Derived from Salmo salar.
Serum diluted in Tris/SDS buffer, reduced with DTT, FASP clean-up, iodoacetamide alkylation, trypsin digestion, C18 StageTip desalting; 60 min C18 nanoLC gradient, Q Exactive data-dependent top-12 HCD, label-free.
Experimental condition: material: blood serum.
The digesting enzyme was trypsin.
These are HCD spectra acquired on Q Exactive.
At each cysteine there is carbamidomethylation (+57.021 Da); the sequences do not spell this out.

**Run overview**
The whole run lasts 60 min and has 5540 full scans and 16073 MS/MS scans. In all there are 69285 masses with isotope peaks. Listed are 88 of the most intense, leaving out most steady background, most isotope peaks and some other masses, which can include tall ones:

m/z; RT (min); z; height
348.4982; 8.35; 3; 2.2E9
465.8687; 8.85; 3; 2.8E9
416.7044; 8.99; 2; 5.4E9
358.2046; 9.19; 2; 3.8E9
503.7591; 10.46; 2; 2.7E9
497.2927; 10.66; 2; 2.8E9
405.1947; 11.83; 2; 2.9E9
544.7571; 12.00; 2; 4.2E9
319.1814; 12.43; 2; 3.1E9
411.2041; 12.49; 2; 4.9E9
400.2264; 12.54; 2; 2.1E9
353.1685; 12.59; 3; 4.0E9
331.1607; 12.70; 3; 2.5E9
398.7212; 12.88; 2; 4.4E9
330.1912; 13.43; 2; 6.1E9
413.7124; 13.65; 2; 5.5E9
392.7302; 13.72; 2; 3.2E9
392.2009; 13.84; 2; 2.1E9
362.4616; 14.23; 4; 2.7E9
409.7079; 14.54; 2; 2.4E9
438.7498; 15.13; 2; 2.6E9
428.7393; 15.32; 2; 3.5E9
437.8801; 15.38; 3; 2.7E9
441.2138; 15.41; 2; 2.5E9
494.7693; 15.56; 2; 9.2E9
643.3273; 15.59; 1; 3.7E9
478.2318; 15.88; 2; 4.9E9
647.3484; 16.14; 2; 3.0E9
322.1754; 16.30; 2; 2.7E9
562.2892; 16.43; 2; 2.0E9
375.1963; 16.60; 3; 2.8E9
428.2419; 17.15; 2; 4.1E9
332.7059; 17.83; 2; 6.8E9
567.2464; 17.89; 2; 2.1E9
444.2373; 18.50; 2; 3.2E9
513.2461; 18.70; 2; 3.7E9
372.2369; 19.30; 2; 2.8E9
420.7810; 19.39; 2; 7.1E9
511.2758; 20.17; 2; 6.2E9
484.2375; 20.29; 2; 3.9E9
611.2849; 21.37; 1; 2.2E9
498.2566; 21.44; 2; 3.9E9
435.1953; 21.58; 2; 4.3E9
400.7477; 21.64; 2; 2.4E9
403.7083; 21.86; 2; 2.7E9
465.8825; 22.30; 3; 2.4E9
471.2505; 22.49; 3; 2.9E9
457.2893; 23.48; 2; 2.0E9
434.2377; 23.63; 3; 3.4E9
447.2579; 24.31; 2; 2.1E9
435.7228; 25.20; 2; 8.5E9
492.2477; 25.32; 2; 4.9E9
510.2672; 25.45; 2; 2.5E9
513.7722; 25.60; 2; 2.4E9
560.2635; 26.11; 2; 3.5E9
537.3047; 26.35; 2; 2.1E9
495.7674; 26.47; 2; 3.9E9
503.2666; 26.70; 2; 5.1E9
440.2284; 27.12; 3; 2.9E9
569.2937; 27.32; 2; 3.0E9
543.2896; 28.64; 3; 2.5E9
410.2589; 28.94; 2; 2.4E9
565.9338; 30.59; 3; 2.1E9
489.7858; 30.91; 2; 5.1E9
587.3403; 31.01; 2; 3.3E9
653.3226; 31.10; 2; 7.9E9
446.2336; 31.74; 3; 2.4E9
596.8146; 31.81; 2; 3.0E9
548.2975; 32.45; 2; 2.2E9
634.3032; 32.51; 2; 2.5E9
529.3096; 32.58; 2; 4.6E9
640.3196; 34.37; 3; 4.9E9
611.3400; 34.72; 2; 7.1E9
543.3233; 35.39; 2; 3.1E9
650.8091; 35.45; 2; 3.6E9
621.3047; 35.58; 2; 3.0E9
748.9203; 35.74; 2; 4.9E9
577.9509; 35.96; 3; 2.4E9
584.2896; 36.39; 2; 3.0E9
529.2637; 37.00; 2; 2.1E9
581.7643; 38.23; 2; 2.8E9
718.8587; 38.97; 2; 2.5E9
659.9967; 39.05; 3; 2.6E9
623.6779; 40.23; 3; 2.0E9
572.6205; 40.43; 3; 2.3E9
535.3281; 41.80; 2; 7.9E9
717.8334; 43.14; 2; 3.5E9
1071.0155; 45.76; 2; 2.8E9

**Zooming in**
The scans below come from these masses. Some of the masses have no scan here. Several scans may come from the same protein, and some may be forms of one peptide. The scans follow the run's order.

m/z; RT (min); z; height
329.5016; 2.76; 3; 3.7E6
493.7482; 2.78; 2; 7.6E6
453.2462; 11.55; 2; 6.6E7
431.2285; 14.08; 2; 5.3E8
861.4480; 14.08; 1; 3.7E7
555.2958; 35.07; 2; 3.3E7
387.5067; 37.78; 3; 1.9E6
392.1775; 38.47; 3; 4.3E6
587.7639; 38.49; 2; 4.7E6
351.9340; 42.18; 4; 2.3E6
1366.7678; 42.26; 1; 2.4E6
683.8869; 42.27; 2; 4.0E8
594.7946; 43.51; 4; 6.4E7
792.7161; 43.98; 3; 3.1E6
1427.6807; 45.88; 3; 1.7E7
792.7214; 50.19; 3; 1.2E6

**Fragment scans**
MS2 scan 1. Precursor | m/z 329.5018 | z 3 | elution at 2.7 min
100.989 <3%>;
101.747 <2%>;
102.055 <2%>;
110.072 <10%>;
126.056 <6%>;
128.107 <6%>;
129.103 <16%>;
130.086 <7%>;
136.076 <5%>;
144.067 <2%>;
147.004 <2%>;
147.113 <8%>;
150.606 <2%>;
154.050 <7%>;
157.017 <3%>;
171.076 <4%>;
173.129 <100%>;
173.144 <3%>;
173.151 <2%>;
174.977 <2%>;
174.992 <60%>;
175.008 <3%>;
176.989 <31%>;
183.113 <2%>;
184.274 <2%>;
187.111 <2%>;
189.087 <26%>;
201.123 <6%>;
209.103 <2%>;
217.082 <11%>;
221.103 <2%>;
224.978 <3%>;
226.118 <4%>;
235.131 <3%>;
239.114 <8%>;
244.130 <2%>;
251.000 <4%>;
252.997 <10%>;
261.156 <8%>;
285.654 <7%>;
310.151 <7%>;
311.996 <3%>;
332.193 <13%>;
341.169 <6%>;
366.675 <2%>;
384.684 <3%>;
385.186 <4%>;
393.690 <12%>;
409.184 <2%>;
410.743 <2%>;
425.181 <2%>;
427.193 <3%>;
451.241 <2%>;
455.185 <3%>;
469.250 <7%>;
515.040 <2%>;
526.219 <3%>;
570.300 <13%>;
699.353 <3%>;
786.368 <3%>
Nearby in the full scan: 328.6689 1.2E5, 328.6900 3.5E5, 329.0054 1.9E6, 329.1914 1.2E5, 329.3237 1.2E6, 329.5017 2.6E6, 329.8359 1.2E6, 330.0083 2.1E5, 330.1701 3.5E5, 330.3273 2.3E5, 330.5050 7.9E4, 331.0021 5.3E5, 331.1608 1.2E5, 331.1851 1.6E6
Fragment ions: 173.129 a2 | 189.087 internal SE-CO | 129.103 y1-H2O | 332.193 y3 | 570.300 y5 | 393.690 y7++ | 217.082 internal SE | 110.072 imm(H) | 147.113 y1 | 239.114 internal TH | 261.156 y2 | 130.086 y1-NH3 | 285.654 y5++ | 310.151 internal THA | 469.250 y4 | 341.169 y6-H2O++ | 201.123 b2 | 235.131 y4++ | 455.185 internal SETH | 384.684 y7-H2O++ | 786.368 y7 | 102.055 imm(E) | 209.103 internal HA | 244.130 y2-NH3 | 451.241 y4-H2O | 221.103 internal TH-H2O | 183.113 b2-H2O
Sequence: SLSETHANK
How sure: confident
Also possible: none

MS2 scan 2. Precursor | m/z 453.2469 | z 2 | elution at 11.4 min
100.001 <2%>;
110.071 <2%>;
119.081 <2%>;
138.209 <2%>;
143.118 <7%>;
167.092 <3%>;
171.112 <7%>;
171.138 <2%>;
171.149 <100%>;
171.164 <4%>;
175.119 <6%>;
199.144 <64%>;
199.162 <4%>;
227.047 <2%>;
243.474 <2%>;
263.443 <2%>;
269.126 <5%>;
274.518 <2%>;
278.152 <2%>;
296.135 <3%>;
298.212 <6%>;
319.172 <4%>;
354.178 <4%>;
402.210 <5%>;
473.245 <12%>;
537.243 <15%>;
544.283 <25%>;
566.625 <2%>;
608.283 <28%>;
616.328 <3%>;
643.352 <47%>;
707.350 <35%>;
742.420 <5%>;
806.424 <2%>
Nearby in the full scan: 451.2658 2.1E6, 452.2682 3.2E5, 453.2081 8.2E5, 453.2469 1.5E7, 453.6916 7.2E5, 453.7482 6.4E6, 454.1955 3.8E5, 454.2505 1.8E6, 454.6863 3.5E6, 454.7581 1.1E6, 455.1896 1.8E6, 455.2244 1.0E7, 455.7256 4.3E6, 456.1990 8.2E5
Fragment ions: 171.149 a2 | 199.144 b2 | 643.352 y7-CH4SO | 707.350 y7 | 608.283 y6 | 544.283 y6-CH4SO | 537.243 y5 | 473.245 y5-CH4SO | 143.118 internal VA-CO | 171.112 internal VA | 298.212 b3 | 175.119 y1 | 742.420 y8-CH4SO | 269.126 y5++ | 402.210 y4-CH4SO | 319.172 y3 | 354.178 y7++ | 296.135 y6-NH3++ | 806.424 y8
Sequence: VVVAAM[Oxidation]GSR
How sure: confident
Also possible: none

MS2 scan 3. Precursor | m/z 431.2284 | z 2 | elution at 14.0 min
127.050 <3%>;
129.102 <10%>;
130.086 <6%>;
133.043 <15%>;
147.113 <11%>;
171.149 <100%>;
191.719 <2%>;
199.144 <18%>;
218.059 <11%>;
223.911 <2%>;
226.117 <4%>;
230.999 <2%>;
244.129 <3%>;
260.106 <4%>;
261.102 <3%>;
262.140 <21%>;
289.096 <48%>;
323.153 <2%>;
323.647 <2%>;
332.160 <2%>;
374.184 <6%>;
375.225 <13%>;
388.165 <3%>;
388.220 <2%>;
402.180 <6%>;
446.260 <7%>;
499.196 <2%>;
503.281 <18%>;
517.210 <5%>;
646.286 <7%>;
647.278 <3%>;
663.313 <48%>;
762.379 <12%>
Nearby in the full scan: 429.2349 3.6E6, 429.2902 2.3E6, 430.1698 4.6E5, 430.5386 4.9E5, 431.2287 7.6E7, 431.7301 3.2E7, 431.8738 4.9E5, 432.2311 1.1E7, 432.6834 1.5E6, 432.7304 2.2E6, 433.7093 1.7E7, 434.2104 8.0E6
Fragment ions: 171.149 a2 | 663.313 y6 | 289.096 internal CGA | 262.140 y2 | 503.281 y5 | 199.144 b2 | 133.043 imm(C(cam)) | 375.225 y3 | 762.379 y7 | 218.059 internal CG | 147.113 y1 | 129.102 y1-H2O | 646.286 y6-NH3 | 446.260 y4 | 130.086 y1-NH3 | 402.180 internal CGAL | 260.106 internal VC | 244.129 y2-H2O | 388.165 internal VCGA | 323.153 y6-H2O++ | 323.647 y6-NH3++ | 332.160 y6++
Sequence: VVCGALDK
How sure: confident
Also possible: none

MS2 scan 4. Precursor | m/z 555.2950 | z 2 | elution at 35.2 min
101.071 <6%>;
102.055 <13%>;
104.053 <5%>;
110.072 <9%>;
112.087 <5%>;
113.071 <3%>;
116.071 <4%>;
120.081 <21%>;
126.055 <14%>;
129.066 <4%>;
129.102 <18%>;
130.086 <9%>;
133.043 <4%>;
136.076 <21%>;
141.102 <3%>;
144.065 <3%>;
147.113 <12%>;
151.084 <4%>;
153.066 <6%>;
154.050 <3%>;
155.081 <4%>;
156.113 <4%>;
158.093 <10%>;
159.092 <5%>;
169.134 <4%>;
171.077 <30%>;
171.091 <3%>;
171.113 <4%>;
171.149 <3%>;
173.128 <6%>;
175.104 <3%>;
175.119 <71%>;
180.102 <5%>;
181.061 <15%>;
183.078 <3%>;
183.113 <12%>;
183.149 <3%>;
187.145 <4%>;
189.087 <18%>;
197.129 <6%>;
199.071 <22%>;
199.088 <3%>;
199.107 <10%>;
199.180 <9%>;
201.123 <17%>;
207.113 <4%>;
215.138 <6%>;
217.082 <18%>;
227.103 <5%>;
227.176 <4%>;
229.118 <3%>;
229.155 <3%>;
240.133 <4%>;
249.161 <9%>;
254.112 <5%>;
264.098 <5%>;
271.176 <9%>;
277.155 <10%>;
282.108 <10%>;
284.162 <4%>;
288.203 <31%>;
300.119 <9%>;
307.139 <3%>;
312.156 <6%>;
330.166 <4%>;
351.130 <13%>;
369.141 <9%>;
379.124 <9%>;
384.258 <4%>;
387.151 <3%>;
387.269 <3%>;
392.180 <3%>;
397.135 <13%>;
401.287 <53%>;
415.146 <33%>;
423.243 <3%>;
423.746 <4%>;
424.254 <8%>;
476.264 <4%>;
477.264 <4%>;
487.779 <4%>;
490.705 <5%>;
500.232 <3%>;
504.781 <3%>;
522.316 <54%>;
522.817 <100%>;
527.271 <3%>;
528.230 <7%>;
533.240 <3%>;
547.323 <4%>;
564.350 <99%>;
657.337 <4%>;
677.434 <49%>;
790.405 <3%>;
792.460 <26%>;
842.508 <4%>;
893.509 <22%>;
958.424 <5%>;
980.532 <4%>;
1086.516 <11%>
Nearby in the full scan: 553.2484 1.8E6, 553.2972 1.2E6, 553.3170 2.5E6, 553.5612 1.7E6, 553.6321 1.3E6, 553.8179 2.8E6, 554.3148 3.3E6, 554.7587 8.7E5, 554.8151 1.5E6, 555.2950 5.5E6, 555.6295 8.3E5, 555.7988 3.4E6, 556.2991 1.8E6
Fragment ions: 564.350 y4 | 175.119 y1 | 401.287 y3 | 677.434 y5 | 415.146 b4-H2O | 288.203 y2 | 792.460 y6 | 893.509 y7 | 199.071 b2-H2O | 136.076 imm(Y) | 189.087 a2 | 217.082 b2 | 201.123 internal DL-CO | 102.055 a1 | 158.093 y1-NH3 | 277.155 internal LY | 271.176 y2-NH3 | 199.180 internal LL-CO | 249.161 internal LY-CO | 300.119 b3-H2O | 528.230 b5-H2O | 312.156 internal TDL-H2O | 112.087 imm(R-NH3) | 384.258 y3-NH3 | 227.176 internal LL | 980.532 y8 | 330.166 internal TDL | 547.323 y4-NH3 | 229.118 internal DL | 392.180 internal DLY
Sequence: ESTDLYLLR
How sure: confident
Also possible: none

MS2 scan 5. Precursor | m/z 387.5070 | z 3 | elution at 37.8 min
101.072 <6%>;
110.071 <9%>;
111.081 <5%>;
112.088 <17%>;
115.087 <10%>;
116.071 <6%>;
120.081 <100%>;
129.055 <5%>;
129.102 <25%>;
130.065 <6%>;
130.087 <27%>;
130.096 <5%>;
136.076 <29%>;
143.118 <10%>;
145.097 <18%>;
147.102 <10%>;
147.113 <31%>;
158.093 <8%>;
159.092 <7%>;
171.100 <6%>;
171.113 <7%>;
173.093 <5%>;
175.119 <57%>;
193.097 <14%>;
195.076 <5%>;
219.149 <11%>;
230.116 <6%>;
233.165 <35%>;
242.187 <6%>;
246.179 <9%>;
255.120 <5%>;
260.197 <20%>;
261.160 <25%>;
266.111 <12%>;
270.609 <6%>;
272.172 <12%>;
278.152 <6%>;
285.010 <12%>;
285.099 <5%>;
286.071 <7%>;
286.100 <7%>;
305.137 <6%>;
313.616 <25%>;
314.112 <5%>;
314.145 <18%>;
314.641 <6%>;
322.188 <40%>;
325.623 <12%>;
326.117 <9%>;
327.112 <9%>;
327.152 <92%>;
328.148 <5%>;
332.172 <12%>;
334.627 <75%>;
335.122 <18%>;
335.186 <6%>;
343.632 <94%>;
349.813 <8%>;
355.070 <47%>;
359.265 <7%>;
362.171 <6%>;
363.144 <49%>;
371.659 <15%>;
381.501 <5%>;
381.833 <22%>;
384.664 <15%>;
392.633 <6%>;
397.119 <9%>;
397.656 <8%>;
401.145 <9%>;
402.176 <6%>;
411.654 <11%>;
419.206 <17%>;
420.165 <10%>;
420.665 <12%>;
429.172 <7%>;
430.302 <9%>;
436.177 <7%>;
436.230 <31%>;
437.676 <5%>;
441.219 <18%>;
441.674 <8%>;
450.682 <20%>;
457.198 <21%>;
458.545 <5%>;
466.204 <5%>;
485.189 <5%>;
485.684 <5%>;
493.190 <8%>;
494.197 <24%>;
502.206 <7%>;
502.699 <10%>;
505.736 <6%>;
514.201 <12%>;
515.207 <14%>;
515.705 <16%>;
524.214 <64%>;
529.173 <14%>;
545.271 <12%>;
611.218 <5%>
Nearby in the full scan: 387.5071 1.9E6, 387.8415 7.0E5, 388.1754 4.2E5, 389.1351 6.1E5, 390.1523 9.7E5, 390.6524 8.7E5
Fragment ions: 120.081 imm(F) | 343.632 y5++ | 334.627 y5-H2O++ | 524.214 y8++ | 175.119 y1 | 322.188 y2 | 233.165 a2 | 436.230 y3 | 261.160 b2 | 381.833 precursor-NH3+++ | 450.682 y7++ | 335.122 y5-NH3++ | 112.088 imm(R-NH3) | 419.206 y3-NH3 | 515.705 y8-NH3++ | 515.207 y8-H2O++ | 401.145 y6++ | 349.813 y8+++ | 441.674 y7-H2O++ | 158.093 y1-NH3 | 286.100 y4-H2O++ | 392.633 y6-NH3++ | 362.171 internal FVD | 381.501 precursor-H2O+++
Sequence: LFVDPDNFR with a calcium ion in place of two protons (+37.947 Da) (unlocalised)
How sure: probable
Also possible: none

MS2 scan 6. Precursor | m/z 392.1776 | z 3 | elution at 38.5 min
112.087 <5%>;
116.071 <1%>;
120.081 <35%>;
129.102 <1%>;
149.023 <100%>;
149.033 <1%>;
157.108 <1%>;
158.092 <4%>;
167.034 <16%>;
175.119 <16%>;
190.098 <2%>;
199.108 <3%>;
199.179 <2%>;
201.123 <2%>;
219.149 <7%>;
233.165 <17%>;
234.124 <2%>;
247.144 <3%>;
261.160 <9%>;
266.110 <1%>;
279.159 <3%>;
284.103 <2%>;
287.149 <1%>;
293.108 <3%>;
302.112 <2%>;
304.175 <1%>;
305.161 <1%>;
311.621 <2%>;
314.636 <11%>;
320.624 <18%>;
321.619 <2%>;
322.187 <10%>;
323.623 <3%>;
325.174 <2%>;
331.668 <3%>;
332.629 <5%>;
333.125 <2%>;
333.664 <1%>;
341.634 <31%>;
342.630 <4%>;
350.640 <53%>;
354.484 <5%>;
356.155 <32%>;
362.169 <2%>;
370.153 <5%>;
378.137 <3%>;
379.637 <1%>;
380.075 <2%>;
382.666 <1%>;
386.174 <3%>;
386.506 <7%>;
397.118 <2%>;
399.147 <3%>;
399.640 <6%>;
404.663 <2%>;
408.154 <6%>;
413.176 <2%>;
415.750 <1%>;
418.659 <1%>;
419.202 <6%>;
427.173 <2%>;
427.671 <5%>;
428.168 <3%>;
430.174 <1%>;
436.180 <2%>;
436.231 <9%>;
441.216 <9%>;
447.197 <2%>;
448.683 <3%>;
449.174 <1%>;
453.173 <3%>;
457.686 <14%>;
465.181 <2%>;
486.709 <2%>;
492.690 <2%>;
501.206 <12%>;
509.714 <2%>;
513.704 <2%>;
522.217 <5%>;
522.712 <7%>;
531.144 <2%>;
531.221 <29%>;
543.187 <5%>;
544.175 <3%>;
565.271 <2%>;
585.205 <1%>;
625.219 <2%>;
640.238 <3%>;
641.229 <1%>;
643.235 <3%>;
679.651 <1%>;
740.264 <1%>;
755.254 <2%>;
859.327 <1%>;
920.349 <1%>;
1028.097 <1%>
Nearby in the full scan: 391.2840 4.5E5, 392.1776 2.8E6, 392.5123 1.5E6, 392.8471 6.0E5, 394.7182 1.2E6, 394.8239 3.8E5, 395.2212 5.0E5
Fragment ions: 350.640 y5++ | 120.081 imm(F) | 341.634 y5-H2O++ | 531.221 y8++ | 233.165 a2 | 175.119 y1 | 457.686 y7++ | 322.187 y2 | 261.160 b2 | 436.231 y3 | 522.712 y8-NH3++ | 386.506 precursor-NH3+++ | 219.149 internal FV-CO | 419.202 y3-NH3 | 408.154 y6++ | 399.640 y6-NH3++ | 522.217 y8-H2O++ | 112.087 imm(R-NH3) | 354.484 y8+++ | 158.092 y1-NH3 | 386.174 precursor-H2O+++ | 247.144 internal FV | 293.108 y4-H2O++ | 448.683 y7-H2O++ | 399.147 y6-H2O++ | 380.075 internal DPE[Cation:Ca] | 362.169 internal FVD | 302.112 y4++ | 304.175 y2-H2O | 449.174 y7-NH3++ | 585.205 y4-H2O | 305.161 y2-NH3 | 157.108 y1-H2O
Sequence: LFVDPENFR + a calcium ion in place of two protons (+37.947 Da) (site open)
How sure: probable
Also possible: none

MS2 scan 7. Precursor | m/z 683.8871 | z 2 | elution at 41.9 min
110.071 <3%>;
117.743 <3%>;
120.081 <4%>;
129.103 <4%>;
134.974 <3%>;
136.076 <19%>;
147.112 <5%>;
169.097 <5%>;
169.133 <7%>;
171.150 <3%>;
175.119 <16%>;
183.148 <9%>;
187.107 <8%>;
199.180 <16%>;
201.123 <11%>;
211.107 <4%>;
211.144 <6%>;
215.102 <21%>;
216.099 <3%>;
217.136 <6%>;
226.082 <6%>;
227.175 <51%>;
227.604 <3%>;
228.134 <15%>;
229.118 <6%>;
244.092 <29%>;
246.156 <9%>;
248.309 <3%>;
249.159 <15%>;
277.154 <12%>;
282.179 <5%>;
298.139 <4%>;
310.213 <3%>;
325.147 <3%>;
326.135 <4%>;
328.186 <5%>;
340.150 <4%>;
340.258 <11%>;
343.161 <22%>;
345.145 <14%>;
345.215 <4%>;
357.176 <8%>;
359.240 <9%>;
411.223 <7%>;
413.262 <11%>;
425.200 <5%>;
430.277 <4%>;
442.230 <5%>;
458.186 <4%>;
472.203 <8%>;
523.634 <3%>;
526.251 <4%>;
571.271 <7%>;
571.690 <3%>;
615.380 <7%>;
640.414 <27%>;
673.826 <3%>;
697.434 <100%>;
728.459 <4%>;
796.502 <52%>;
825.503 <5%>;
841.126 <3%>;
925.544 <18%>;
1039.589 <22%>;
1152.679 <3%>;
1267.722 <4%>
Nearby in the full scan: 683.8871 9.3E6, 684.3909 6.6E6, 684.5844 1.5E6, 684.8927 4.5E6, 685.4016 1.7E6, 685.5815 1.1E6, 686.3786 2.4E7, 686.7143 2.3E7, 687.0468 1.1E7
Fragment ions: 697.434 y7 | 796.502 y8 | 244.092 internal NE | 640.414 y6 | 343.161 internal DIN | 1039.589 y10 | 215.102 b2 | 925.544 y9 | 175.119 y1 | 228.134 internal IN | 201.123 internal DI-CO | 359.240 y3 | 183.148 internal PL-CO | 246.156 y2 | 357.176 internal INE | 472.203 internal DINE | 187.107 a2 | 571.271 b5 | 226.082 internal NE-H2O | 211.144 internal PL | 229.118 internal DI | 282.179 internal PLA | 425.200 b4-NH3 | 328.186 b3 | 442.230 b4 | 430.277 y4 | 216.099 internal NE-CO | 1152.679 y11
Sequence: VDINEVGPLALAR
How sure: confident
Also possible: none

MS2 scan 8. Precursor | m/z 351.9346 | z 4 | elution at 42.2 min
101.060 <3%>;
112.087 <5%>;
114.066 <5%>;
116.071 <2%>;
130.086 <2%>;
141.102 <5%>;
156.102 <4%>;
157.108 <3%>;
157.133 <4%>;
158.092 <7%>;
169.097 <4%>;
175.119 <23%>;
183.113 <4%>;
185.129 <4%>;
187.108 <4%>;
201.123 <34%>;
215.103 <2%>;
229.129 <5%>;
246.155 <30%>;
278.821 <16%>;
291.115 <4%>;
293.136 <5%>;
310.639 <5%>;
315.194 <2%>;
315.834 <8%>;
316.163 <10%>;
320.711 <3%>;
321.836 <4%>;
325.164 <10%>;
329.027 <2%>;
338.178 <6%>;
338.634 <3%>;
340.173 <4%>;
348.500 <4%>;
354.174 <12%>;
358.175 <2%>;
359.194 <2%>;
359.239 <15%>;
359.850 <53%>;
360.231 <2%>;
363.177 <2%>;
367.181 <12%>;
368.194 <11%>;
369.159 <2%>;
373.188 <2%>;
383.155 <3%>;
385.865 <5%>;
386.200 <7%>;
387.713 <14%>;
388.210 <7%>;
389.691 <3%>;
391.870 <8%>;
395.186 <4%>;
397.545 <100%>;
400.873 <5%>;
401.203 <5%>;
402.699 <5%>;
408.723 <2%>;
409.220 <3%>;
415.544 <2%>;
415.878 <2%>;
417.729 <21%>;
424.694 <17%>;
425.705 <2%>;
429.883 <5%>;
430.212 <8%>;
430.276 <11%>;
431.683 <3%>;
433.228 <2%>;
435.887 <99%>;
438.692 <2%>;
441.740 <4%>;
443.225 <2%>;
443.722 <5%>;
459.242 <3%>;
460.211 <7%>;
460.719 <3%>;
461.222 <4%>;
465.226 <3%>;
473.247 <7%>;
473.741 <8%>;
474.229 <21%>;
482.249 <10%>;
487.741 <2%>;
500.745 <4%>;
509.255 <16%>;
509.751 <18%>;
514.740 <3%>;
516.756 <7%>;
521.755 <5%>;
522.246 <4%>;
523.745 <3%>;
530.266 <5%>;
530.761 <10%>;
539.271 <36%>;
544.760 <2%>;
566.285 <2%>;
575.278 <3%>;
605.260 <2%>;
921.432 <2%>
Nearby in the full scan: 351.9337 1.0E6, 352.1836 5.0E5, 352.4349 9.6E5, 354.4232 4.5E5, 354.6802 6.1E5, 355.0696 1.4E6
Fragment ions: none
Sequence: unknown

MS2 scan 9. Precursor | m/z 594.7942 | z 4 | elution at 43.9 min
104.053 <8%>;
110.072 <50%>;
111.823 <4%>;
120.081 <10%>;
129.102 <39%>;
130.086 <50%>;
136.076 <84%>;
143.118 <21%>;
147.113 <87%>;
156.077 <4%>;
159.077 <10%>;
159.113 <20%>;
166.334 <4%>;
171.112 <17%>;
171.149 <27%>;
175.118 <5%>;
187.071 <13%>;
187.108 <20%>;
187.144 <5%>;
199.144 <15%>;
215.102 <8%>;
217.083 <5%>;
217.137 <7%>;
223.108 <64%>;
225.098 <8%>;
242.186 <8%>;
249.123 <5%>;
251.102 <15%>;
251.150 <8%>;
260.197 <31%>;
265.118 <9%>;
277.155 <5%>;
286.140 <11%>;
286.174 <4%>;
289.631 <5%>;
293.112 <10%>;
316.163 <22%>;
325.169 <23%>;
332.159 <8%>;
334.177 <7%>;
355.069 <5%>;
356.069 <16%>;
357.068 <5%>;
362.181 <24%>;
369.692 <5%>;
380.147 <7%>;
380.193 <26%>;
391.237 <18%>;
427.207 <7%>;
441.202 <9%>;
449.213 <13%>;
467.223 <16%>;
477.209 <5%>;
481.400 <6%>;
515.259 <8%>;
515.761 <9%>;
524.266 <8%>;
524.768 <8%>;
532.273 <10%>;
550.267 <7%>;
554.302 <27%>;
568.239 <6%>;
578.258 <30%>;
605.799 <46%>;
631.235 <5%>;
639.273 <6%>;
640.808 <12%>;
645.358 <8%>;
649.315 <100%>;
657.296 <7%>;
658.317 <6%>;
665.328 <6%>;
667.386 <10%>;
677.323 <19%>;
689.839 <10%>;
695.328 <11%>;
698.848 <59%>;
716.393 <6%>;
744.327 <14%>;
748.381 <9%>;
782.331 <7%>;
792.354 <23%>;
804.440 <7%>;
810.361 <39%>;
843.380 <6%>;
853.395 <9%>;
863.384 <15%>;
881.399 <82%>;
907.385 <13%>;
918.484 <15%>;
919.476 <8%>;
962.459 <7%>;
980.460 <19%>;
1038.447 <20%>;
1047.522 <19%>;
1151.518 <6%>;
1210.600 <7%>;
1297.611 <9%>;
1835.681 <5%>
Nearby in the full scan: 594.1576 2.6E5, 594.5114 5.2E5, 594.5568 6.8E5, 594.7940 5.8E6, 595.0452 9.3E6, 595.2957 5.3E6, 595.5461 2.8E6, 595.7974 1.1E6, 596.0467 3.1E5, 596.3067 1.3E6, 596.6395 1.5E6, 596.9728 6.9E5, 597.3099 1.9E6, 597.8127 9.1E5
Fragment ions: 649.315 y10++ | 147.113 y1 | 136.076 imm(Y) | 881.399 b8 | 223.108 internal SY-CO | 698.848 y11++ | 110.072 imm(H) | 130.086 y1-NH3 | 605.799 y9++ | 810.361 b7 | 129.102 y1-H2O | 260.197 y2 | 578.258 b5-H2O | 554.302 y4 | 171.149 internal VV-CO | 380.193 b3 | 362.181 b3-H2O | 792.354 b7-H2O | 143.118 internal AV-CO | 187.108 internal VS | 159.113 internal VS-CO | 677.323 b6-H2O | 980.460 b9 | 1047.522 y8 | 391.237 y3 | 171.112 internal AV | 467.223 b4 | 918.484 y7 | 251.102 internal SY | 199.144 internal VV | 863.384 b8-H2O | 449.213 b4-H2O | 187.071 internal DA | 640.808 y10-NH3++ | 286.140 internal VDA | 695.328 b6 | 159.077 internal DA-CO | 293.112 internal YE | 667.386 y5 | 689.839 y11-H2O++ | 1297.611 y10 | 441.202 b8++ | 265.118 internal YE-CO | 515.761 y8-NH3++ | 748.381 y12++ | 251.150 internal LH | 104.053 imm(M) | 215.102 internal VD | 524.768 y8++ 13C | 524.266 y8++ | 242.186 y2-H2O | 515.259 y8-H2O++ | 225.098 internal HS | 804.440 y6 | 380.147 internal SYE | 962.459 b9-H2O | 1210.600 y9 | 277.155 internal LY | 217.083 internal SE | 289.631 b5-H2O++ | 286.174 internal VVS
Sequence: ELHSEVDAVVSYENHLYMIK
How sure: likely
Also possible: none

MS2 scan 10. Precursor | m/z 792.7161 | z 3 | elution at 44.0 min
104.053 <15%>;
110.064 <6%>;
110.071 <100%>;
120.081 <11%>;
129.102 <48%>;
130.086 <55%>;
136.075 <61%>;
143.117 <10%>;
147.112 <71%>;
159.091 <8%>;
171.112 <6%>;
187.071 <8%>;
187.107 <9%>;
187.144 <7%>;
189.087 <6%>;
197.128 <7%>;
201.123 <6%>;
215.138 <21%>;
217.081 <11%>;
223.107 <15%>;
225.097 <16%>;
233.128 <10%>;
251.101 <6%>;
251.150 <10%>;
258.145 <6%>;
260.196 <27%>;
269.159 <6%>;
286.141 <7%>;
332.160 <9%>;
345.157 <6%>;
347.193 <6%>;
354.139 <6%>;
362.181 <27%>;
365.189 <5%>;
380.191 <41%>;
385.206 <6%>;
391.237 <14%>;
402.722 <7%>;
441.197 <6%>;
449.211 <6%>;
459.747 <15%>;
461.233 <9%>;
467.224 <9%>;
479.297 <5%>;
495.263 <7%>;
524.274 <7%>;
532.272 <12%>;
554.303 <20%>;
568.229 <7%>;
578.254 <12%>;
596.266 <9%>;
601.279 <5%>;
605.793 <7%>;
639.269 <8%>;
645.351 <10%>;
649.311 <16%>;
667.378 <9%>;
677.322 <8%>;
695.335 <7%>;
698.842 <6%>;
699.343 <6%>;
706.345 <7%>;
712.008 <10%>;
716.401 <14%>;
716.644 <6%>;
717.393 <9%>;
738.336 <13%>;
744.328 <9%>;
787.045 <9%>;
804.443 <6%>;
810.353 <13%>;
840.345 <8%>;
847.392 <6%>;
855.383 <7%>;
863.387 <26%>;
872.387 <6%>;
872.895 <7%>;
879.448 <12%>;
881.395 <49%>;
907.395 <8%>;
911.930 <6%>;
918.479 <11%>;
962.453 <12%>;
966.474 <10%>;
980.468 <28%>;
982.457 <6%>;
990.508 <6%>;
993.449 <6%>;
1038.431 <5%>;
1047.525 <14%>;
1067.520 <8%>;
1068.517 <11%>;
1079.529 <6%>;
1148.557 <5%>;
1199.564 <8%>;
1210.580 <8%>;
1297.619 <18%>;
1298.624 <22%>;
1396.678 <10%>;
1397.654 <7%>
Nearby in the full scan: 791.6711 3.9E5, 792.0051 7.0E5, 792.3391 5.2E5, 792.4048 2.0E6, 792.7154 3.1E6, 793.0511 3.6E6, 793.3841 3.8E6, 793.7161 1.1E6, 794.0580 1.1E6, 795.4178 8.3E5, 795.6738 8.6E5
Fragment ions: 110.071 imm(H) | 147.112 y1 | 136.075 imm(Y) | 130.086 y1-NH3 | 881.395 b8 | 129.102 y1-H2O | 380.191 b3 | 980.468 b9 | 362.181 b3-H2O | 260.196 y2 | 863.387 b8-H2O | 1298.624 y10 13C | 215.138 a2 | 554.303 y4 | 1297.619 y10 | 225.097 internal HS | 649.311 y10++ | 104.053 imm(M) | 459.747 y7++ | 223.107 internal SY-CO | 391.237 y3 | 1047.525 y8 | 810.353 b7 | 578.254 b5-H2O | 962.453 b9-H2O | 217.081 internal SE | 918.479 y7 | 1396.678 y11 | 143.117 internal AV-CO | 712.008 y18+++ | 251.150 internal LH | 667.378 y5 | 787.045 precursor-NH3+++ | 596.266 b5 | 467.224 b4 | 187.107 internal VS | 1210.580 y9 | 1067.520 y18++ | 187.071 internal DA | 677.322 b6-H2O | 605.793 y9++ | 402.722 y6++ | 286.141 internal VDA | 524.274 y8++ | 855.383 b15++ | 695.335 b6 | 804.443 y6 | 449.211 b4-H2O | 699.343 y11++ 13C | 441.197 b8++ | 251.101 internal SY | 911.930 b16++ | 171.112 internal AV | 189.087 internal SE-CO | 698.842 y11++ | 993.449 b17++ | 1079.529 b10 | 354.139 internal HSE | 385.206 internal VDAV | 365.189 internal NHL | 1148.557 b11-H2O
Sequence: ELHSEVDAVVSYENHLYMIK
How sure: likely
Also possible: none

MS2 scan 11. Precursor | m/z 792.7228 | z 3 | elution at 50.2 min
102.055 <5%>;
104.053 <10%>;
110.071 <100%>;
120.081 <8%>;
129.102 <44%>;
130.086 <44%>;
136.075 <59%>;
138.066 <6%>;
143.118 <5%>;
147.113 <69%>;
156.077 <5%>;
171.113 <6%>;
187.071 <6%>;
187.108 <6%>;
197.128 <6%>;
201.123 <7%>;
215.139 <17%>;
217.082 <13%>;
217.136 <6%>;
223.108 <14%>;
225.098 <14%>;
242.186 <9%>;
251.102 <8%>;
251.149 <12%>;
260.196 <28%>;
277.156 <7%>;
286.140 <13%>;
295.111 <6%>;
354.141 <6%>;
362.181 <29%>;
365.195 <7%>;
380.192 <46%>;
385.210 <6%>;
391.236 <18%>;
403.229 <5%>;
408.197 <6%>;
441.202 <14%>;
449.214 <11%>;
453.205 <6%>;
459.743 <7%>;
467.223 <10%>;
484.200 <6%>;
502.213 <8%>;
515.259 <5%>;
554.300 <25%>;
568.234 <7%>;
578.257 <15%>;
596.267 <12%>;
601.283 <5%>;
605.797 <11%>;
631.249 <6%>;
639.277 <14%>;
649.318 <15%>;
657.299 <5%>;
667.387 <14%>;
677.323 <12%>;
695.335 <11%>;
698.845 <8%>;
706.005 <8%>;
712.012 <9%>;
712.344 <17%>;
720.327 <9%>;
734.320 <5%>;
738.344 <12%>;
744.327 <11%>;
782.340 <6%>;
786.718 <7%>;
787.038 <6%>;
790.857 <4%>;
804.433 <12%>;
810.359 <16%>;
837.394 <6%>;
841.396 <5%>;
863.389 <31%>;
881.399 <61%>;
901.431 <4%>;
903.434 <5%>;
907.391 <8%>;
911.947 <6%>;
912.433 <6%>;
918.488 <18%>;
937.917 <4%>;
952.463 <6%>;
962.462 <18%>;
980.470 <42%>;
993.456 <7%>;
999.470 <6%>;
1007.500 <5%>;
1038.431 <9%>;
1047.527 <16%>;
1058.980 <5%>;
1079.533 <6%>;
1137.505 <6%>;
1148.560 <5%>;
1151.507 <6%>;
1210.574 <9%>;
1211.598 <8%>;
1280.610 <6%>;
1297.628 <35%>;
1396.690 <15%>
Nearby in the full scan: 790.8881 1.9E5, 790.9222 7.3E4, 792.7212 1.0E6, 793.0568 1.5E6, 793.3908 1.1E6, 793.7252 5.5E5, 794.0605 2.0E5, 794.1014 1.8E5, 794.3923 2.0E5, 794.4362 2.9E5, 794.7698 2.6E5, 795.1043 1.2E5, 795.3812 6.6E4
Fragment ions: 110.071 imm(H) | 147.113 y1 | 881.399 b8 | 136.075 imm(Y) | 380.192 b3 | 129.102 y1-H2O | 130.086 y1-NH3 | 980.470 b9 | 1297.628 y10 | 863.389 b8-H2O | 362.181 b3-H2O | 260.196 y2 | 554.300 y4 | 962.462 b9-H2O | 391.236 y3 | 918.488 y7 | 712.344 y18+++ 13C | 215.139 a2 | 810.359 b7 | 1047.527 y8 | 649.318 y10++ | 1396.690 y11 | 578.257 b5-H2O | 223.108 internal SY-CO | 441.202 b8++ | 225.098 internal HS | 667.387 y5 | 286.140 internal VDA | 217.082 internal SE | 596.267 b5 | 251.149 internal LH | 677.323 b6-H2O | 804.433 y6 | 449.214 b4-H2O | 605.797 y9++ | 695.335 b6 | 467.223 b4 | 104.053 imm(M) | 712.012 y18+++ | 242.186 y2-H2O | 251.102 internal SY | 698.845 y11++ | 786.718 precursor-H2O+++ | 365.195 internal NHL | 459.743 y7++ | 993.456 b17++ | 277.156 internal LY | 171.113 internal AV | 187.071 internal DA | 453.205 internal HSEV | 295.111 internal YM | 385.210 internal VDAV | 187.108 internal VS | 408.197 internal LYM | 354.141 internal HSE | 1280.610 y10-NH3 | 787.038 precursor-NH3+++ | 1079.533 b10 | 143.118 internal AV-CO | 1148.560 b11-H2O | 515.259 y8-H2O++ | 1058.980 b18++ | 102.055 a1
Sequence: ELHSEVDAVVSYENHLYMIK
How sure: likely
Also possible: none

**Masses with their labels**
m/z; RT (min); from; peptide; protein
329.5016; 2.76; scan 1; SLSETHANK; a variant or close relative of HBB1
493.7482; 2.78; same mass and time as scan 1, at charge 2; SLSETHANK; a variant or close relative of HBB1
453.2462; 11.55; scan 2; VVVAAM[Oxidation]GSR; HBB1 (or a close relative)
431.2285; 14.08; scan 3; VVCGALDK; HBB1 (or a close relative)
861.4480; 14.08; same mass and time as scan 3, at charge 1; VVCGALDK; HBB1 (or a close relative)
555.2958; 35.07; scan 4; ESTDLYLLR; Apolipoprotein M (A0A1S3Q781)
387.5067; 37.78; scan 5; LFVDPDNFR plus a calcium ion in place of two protons (+37.947 Da), site not determined; HBB1 (or a close relative)
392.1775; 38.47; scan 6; LFVDPENFR with a calcium ion in place of two protons (+37.947 Da); the site is not settled; a variant or close relative of HBB1
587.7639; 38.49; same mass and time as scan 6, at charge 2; LFVDPENFR and a calcium ion in place of two protons (+37.947 Da), position not fixed by the fragments; a variant or close relative of HBB1
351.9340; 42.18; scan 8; unknown; -
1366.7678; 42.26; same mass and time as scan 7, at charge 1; VDINEVGPLALAR; HBB1 (or a close relative)
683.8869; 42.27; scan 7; VDINEVGPLALAR; HBB1 (or a close relative)
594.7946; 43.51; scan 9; ELHSEVDAVVSYENHLYMIK (uncertain); -
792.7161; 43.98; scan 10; ELHSEVDAVVSYENHLYMIK (uncertain); -
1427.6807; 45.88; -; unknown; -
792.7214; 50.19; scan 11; ELHSEVDAVVSYENHLYMIK (uncertain); -

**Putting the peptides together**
- Scans 1, 2, 3, 5, 6 and 7: 6 peptides of Hemoglobin subunit beta-1 (HBB1, C0H824) or of its close relatives.